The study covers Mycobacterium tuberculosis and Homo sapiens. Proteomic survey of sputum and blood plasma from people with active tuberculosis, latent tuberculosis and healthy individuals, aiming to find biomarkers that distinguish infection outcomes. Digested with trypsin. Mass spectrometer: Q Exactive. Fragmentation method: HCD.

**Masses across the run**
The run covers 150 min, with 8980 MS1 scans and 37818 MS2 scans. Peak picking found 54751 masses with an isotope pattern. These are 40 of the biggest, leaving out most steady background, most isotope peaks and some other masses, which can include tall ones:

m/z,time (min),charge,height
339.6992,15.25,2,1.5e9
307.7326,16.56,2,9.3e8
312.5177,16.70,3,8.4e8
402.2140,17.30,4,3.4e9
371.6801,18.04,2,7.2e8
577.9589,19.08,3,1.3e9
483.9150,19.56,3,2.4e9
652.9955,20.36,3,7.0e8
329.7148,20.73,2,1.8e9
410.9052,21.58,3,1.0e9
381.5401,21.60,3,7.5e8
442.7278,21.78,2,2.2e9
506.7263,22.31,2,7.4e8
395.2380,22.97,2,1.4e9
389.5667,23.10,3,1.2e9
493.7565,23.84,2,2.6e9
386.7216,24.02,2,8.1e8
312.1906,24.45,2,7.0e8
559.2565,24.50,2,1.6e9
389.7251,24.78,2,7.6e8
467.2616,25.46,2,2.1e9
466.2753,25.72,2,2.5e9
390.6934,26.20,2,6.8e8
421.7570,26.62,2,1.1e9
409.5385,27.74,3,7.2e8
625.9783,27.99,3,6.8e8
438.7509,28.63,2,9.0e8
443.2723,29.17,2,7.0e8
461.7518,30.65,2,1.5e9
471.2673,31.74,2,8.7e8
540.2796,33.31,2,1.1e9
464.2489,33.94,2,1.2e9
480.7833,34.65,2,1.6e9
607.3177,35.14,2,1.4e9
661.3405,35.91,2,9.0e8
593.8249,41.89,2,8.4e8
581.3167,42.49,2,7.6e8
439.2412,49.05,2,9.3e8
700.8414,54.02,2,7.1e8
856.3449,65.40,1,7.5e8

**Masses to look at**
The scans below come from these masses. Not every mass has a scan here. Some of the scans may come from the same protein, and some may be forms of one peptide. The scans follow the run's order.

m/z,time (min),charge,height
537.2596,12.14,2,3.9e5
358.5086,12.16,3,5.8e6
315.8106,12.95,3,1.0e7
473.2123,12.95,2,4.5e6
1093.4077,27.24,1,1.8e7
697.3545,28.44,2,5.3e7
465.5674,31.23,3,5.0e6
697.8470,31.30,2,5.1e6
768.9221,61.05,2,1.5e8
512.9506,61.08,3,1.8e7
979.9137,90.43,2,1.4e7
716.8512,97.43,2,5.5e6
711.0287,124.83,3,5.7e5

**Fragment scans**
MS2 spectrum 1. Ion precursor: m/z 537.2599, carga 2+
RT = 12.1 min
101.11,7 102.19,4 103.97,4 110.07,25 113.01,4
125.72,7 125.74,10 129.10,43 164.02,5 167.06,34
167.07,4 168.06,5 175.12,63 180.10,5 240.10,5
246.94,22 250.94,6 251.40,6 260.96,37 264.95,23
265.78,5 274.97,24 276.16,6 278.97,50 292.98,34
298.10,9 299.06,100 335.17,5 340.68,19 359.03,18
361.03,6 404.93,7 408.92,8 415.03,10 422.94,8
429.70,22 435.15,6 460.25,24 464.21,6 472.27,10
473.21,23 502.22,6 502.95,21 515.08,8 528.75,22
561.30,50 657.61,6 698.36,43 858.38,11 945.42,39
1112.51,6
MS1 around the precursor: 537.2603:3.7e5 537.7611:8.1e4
Candidate: KSC[Carbamidomethyl]HTAVDR
Reliability: firm, 99%
From: Lactotransferrin (LTF, P02788)
Fragment assignments:
  101.11 a1
  110.07 imm. H
  175.12 y1
  340.68 y6-18^2
  429.70 y7^2
  460.25 y4
  464.21 y8-18^2
  473.21 y8^2
  528.75 precursor-17^2
  561.30 y5
  698.36 y6
  858.38 y7
  945.42 y8

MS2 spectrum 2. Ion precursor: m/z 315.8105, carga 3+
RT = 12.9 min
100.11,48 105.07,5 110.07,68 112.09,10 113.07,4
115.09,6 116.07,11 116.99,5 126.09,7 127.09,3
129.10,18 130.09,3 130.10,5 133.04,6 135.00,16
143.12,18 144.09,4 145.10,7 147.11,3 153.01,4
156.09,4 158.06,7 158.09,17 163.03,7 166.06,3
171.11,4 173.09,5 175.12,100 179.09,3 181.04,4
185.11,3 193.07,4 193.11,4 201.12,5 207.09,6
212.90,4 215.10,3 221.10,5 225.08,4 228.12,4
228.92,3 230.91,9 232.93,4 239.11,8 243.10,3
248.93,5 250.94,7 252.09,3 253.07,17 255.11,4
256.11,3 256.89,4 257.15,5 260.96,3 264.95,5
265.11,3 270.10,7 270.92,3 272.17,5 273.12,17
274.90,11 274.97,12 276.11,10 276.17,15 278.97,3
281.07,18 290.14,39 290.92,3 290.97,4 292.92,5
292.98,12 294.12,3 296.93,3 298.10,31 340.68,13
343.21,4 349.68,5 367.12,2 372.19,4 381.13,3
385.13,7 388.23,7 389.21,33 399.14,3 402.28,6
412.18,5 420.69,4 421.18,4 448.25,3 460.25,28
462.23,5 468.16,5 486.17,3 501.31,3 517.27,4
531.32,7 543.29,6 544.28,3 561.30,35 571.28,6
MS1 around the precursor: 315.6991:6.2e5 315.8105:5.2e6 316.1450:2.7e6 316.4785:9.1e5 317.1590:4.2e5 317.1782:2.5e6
Compared with scan 1, this peptide measures about 128.10 Da lighter. Shared peaks include scan 1's y1, y4 and y5.
Candidate: SC[Carbamidomethyl]HTAVDR
Reliability: firm, 99%
From: Lactotransferrin (LTF, P02788)
Fragment assignments:
  110.07 imm. H
  112.09 imm. R-17
  133.04 imm. C(cam)
  143.12 internal-AV-28
  145.10 internal-TA-28
  158.09 y1-17
  171.11 internal-AV
  173.09 internal-TA
  175.12 y1
  193.07 b3^2
  221.10 internal-HT-18
  239.11 internal-HT
  270.10 b5-18^2
  273.12 y2-17
  290.14 y2
  298.10 internal-C[Carbamidomethyl]H
  340.68 y6-18^2
  349.68 y6^2
  367.12 b3-18
  372.19 y3-17
  381.13 internal-C[Carbamidomethyl]HT-18
  385.13 b3
  389.21 y3
  399.14 internal-C[Carbamidomethyl]HT
  420.69 y7-18^2
  421.18 y7-17^2
  460.25 y4
  468.16 b4-18
  486.17 b4
  543.29 y5-18
  561.30 y5

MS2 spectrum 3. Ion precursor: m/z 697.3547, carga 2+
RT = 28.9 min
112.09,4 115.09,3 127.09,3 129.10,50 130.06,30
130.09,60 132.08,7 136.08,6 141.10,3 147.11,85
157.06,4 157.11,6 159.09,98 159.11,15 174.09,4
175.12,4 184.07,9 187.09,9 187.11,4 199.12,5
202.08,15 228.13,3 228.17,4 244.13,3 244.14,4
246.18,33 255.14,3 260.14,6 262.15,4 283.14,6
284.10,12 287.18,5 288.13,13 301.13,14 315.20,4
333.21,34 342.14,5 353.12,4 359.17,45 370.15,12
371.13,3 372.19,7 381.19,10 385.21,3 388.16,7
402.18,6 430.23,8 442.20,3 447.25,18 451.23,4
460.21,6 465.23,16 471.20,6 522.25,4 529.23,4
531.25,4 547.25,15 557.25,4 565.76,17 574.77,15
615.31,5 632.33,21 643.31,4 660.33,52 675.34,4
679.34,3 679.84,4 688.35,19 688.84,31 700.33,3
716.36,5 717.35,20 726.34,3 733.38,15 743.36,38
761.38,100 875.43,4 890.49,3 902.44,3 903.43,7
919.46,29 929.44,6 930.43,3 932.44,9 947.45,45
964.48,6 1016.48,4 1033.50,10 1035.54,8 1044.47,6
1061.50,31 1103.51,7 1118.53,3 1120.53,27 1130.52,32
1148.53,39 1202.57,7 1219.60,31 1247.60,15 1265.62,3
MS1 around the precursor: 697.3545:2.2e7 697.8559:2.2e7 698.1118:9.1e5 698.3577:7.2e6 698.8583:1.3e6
Candidate: RSDTSLTWNSVK
Reliability: firm, 99%
From: Lactotransferrin (LTF, P02788)
Fragment assignments:
  112.09 imm. R-17
  129.10 y1-18
  130.09 y1-17
  147.11 y1
  159.09 imm. W
  159.11 internal-SV-28
  174.09 internal-NS-28
  184.07 internal-NS-18
  187.11 internal-SV
  202.08 internal-NS
  228.17 y2-18
  244.14 b2
  246.18 y2
  260.14 internal-TW-28
  288.13 internal-TW
  301.13 internal-WN
  315.20 y3-18
  333.21 y3
  342.14 b3-17
  359.17 b3
  370.15 internal-WNS-18
  372.19 b7-18^2
  381.19 b7^2
  388.16 internal-WNS
  402.18 internal-TWN
  430.23 y4-17
  442.20 b4-18
  447.25 y4
  460.21 b4
  465.23 b8-18^2
  522.25 b9-18^2
  529.23 b5-18
  531.25 b9^2
  547.25 b5
  565.76 b10-18^2
  574.77 b10^2
  632.33 a6
  643.31 b6-17
  660.33 b6
  688.35 precursor-18^2
  688.84 precursor-17^2
  717.35 y6-17
  733.38 a7
  743.36 b7-18
  761.38 b7
  919.46 a8
  929.44 b8-18
  930.43 b8-17
  947.45 b8
  1033.50 a9
  1035.54 y9
  1044.47 b9-17
  1061.50 b9
  1120.53 a10
  1130.52 b10-18
  1148.53 b10
  1219.60 y11-18
  1247.60 b11

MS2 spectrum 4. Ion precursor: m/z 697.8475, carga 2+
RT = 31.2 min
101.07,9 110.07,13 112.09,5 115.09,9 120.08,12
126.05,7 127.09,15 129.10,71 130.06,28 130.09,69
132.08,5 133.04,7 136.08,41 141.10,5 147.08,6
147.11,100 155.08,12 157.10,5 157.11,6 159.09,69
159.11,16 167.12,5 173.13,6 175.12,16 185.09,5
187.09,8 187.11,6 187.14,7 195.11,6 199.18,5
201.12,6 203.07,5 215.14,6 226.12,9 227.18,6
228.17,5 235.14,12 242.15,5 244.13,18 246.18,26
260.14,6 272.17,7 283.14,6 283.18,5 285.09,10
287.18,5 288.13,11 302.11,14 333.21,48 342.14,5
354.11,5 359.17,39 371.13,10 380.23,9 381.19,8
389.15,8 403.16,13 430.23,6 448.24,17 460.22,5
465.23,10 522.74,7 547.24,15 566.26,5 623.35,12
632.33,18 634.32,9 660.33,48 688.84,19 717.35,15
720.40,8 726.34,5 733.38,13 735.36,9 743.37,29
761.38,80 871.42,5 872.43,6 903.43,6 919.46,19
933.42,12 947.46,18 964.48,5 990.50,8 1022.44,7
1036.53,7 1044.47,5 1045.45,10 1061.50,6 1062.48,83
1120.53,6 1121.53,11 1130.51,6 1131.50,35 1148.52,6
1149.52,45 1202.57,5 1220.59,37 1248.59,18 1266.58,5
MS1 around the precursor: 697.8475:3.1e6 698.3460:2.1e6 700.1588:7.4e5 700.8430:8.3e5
Against scan 3, the neutral mass is about 0.99 Da heavier. The peaks in common include that scan's b5, b6, b7, b7^2, b8, y1, y2 and y3. Shifted by that mass: that scan's b9 to 1062.48, b10 to 1149.52, b11 to 1248.59, y4 to 448.24, y9 to 1036.53.
Candidate: RSDTSLTWN[Deamidated]SVK
Reliability: firm, 99%
From: Lactotransferrin (LTF, P02788)
Fragment assignments:
  112.09 imm. R-17
  129.10 y1-18
  130.09 y1-17
  147.11 y1
  159.09 imm. W
  159.11 internal-SV-28
  173.13 internal-SL-28
  187.11 internal-SV
  187.14 internal-LT-28
  201.12 internal-SL
  203.07 internal-SD
  215.14 internal-LT
  228.17 y2-18
  246.18 y2
  260.14 internal-TW-28
  288.13 internal-TW
  302.11 internal-WN[Deamidated]
  333.21 y3
  342.14 b3-17
  359.17 b3
  371.13 internal-WN[Deamidated]S-18
  381.19 b7^2
  389.15 internal-WN[Deamidated]S
  403.16 internal-TWN[Deamidated]
  430.23 y4-18
  448.24 y4
  465.23 b8-18^2
  522.74 b9-18^2
  547.24 b5
  566.26 b10-18^2
  632.33 a6
  634.32 y5
  660.33 b6
  688.84 precursor-18^2
  717.35 y6-18
  733.38 a7
  735.36 y6
  743.37 b7-18
  761.38 b7
  919.46 a8
  947.46 b8
  1036.53 y9
  1044.47 b9-18
  1045.45 b9-17
  1062.48 b9
  1131.50 b10-18
  1149.52 b10
  1220.59 a11
  1248.59 b11

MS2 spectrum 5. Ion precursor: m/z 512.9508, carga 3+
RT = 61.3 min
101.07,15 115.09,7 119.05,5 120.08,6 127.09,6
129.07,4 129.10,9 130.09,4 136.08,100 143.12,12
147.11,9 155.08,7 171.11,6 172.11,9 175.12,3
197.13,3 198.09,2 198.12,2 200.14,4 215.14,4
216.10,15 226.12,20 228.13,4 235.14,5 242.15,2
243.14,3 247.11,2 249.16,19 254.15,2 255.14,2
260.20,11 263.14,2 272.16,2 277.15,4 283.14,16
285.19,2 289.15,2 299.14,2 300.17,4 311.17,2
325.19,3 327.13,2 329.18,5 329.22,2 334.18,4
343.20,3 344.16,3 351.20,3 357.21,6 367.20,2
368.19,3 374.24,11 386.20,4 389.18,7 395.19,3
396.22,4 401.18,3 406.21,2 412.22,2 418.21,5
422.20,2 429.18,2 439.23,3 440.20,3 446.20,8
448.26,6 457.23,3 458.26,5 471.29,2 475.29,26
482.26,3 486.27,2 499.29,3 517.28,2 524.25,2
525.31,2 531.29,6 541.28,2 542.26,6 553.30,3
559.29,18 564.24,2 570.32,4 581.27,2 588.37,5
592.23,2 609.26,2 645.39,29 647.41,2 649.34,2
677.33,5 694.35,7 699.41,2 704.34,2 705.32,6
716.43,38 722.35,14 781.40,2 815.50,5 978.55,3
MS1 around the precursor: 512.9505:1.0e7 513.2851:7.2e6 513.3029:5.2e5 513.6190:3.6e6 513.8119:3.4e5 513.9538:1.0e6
Candidate: YLGPQYVAGITNLK
Reliability: firm, 99%
From: Lactotransferrin (LTF, P02788)
Fragment assignments:
  101.07 imm. Q
  127.09 internal-GP-28
  129.07 internal-AG
  129.10 y1-18
  130.09 y1-17
  136.08 imm. Y
  143.12 internal-LG-28
  147.11 y1
  155.08 internal-GP
  171.11 internal-LG
  197.13 internal-IT-18
  198.09 internal-TN-18
  198.12 internal-PQ-28
  200.14 internal-NL-28
  215.14 internal-IT
  216.10 internal-TN
  226.12 internal-PQ
  228.13 internal-NL
  235.14 internal-YV-28
  242.15 internal-AGI
  249.16 a2
  254.15 internal-GIT-18
  260.20 y2
  263.14 internal-YV
  272.16 internal-GIT
  277.15 b2
  283.14 internal-GPQ
  311.17 internal-ITN-18
  329.18 internal-ITN
  334.18 b3
  343.20 internal-AGIT
  357.21 y3-17
  374.24 y3
  386.20 internal-GITN
  389.18 internal-PQY
  396.22 internal-LGPQ
  446.20 internal-GPQY
  458.26 y4-17
  475.29 y4
  531.29 a5
  541.28 b5-18
  542.26 b5-17
  559.29 b5
  588.37 y5
  645.39 y6
  694.35 a6
  699.41 y7-17
  704.34 b6-18
  705.32 b6-17
  716.43 y7
  722.35 b6
  815.50 y8
  978.55 y9

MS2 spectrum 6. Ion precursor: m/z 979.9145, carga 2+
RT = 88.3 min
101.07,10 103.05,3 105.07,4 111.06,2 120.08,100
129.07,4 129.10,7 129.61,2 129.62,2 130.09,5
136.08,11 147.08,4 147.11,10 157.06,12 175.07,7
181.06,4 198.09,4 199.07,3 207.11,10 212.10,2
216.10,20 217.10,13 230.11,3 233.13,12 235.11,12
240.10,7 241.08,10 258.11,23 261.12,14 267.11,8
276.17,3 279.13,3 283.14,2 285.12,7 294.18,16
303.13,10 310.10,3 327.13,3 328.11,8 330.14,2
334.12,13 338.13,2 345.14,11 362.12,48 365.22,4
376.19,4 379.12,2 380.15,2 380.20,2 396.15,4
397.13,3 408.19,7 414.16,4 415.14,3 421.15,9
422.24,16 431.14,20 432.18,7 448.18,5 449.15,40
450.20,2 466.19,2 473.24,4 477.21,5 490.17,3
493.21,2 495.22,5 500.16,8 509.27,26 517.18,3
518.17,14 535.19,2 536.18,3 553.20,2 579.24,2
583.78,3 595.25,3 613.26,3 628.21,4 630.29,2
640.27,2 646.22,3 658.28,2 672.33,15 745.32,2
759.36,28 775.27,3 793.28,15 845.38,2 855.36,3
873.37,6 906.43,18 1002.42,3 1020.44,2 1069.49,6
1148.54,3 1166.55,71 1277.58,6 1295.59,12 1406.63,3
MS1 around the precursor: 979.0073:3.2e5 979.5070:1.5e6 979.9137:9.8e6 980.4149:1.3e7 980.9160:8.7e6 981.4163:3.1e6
Candidate: C[Pyro-carbamidomethyl]AFSSQEPYFSYSGAFK
Reliability: fair, 70%
From: Lactotransferrin (LTF, P02788), if the peptide is right
Fragment assignments:
  101.07 imm. Q
  120.08 imm. F
  129.07 internal-GA
  129.10 y1-18
  130.09 y1-17
  136.08 imm. Y
  147.08 internal-SS-28
  147.11 y1
  157.06 internal-SS-18
  175.07 internal-SS
  198.09 internal-SQ-18
  207.11 internal-FS-28
  216.10 internal-SQ
  217.10 internal-FS-18
  230.11 internal-QE-28
  233.13 internal-PY-28
  235.11 internal-FS
  240.10 internal-QE-18
  258.11 internal-QE
  261.12 internal-PY
  276.17 y2-18
  285.12 internal-SSQ-18
  294.18 y2
  303.13 internal-SSQ
  327.13 internal-SQE-18
  334.12 a3
  338.13 internal-SYS
  345.14 internal-SQE
  362.12 b3
  365.22 y3
  408.19 internal-PYF
  421.15 a4
  422.24 y4
  431.14 b4-18
  449.15 b4
  450.20 internal-FSSQ
  495.22 internal-PYFS
  509.27 y5
  518.17 b5-18
  536.18 b5
  583.78 y10^2
  646.22 b6-18
  658.28 internal-PYFSY
  672.33 y6
  745.32 internal-PYFSYS
  759.36 y7
  775.27 b7-18
  793.28 b7
  906.43 y8
  1069.49 y9
  1148.54 y10-18
  1166.55 y10
  1277.58 y11-18
  1295.59 y11
  1406.63 y12-17

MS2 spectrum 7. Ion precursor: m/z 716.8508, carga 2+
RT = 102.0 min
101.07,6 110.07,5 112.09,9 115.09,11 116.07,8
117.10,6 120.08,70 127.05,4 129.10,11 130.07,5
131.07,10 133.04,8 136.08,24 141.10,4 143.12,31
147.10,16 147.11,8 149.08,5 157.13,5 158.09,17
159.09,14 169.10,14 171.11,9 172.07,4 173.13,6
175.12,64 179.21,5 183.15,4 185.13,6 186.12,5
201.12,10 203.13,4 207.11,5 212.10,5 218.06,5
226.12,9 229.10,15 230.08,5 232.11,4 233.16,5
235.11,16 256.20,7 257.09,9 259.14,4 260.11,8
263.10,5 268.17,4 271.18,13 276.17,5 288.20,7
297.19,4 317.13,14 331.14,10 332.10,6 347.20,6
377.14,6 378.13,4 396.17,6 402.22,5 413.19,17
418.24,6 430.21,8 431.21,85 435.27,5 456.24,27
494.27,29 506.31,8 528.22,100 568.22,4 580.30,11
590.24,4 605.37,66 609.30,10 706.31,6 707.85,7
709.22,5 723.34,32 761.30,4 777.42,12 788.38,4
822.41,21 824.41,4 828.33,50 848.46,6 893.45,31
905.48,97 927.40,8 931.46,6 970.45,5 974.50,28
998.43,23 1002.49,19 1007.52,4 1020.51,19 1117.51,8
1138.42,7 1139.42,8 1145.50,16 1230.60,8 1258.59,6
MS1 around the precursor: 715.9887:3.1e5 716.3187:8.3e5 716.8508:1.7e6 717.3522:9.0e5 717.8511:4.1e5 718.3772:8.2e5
Candidate: C[Pyro-carbamidomethyl]LRDGAGDVAFIR
Reliability: fair, 75%
From: Lactotransferrin (LTF, P02788), if the peptide is right
Fragment assignments:
  112.09 imm. R-17
  120.08 imm. F
  143.12 internal-VA-28
  158.09 y1-17
  171.11 internal-VA
  175.12 y1
  229.10 a2
  257.09 b2
  271.18 y2-17
  288.20 y2
  396.17 b3-17
  413.19 b3
  418.24 y3-17
  435.27 y3
  506.31 y4
  528.22 b4
  568.22 b5-17
  580.30 y11-17^2
  605.37 y5
  707.85 precursor-18^2
  777.42 y7
  828.33 b8
  848.46 y8
  905.48 y9
  927.40 b9
  998.43 b10
  1002.49 y10-18
  1020.51 y10
  1117.51 a11
  1145.50 b11
  1258.59 b12

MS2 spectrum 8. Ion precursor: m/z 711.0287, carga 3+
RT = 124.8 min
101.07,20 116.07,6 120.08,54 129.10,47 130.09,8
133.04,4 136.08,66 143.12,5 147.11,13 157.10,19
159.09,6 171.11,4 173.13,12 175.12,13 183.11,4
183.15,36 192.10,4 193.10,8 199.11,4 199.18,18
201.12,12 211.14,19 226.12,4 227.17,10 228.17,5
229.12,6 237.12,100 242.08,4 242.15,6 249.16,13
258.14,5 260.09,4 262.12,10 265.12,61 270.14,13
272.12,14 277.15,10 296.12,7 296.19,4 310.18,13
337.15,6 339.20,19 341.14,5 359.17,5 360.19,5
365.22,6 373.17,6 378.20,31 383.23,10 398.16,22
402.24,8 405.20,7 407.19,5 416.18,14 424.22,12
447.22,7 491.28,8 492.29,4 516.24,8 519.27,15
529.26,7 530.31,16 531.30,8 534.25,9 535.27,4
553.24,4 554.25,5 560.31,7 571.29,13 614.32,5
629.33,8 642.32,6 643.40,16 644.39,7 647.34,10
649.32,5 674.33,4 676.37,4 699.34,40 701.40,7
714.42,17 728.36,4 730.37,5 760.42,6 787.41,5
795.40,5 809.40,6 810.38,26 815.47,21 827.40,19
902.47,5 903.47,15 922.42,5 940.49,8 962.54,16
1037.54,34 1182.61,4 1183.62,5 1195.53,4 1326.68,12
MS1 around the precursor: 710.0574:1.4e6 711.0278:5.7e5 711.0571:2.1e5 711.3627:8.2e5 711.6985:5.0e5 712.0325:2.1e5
Candidate: [Carbamyl]-IDSGLYLGSGYFTAIQNLR
Reliability: good, 90%
From: Lactotransferrin (LTF, P02788)
Fragment assignments:
  101.07 imm. Q
  120.08 imm. F
  129.10 a1
  136.08 imm. Y
  157.10 b1
  175.12 y1
  242.08 internal-DSG-18
  258.14 internal-SGL
  260.09 internal-DSG
  272.12 b2
  341.14 b3-18
  398.16 b4-18
  402.24 y3
  416.18 b4
  529.26 b5
  530.31 y4
  714.42 y6
  815.47 y7
  962.54 y8
  1182.61 y10
  1183.62 y10 isotope
  1326.68 y12

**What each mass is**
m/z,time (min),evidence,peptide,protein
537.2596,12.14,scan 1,KSC[Carbamidomethyl]HTAVDR,LTF
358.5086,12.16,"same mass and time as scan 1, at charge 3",KSC[Carbamidomethyl]HTAVDR,LTF
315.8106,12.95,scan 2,SC[Carbamidomethyl]HTAVDR,LTF
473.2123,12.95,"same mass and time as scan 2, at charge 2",SC[Carbamidomethyl]HTAVDR,LTF
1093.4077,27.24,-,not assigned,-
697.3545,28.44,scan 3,RSDTSLTWNSVK,LTF
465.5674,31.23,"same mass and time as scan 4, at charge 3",RSDTSLTWN[Deamidated]SVK,LTF
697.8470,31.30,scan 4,RSDTSLTWN[Deamidated]SVK,LTF
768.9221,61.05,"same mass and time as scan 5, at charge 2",YLGPQYVAGITNLK,LTF
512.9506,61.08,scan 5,YLGPQYVAGITNLK,LTF
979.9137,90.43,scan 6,C[Pyro-carbamidomethyl]AFSSQEPYFSYSGAFK (uncertain),"LTF, if the peptide is right"
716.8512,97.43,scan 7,C[Pyro-carbamidomethyl]LRDGAGDVAFIR (uncertain),"LTF, if the peptide is right"
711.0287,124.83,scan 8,[Carbamyl]-IDSGLYLGSGYFTAIQNLR,LTF

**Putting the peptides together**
- Scans 1, 2, 3, 4, 5 and 8: 5 peptides of Lactotransferrin (LTF, P02788). These scans cover residues 333-351, 462-473, 476-484 and 681-694 of its 710 residues. Scans 6 and 7 may belong here too.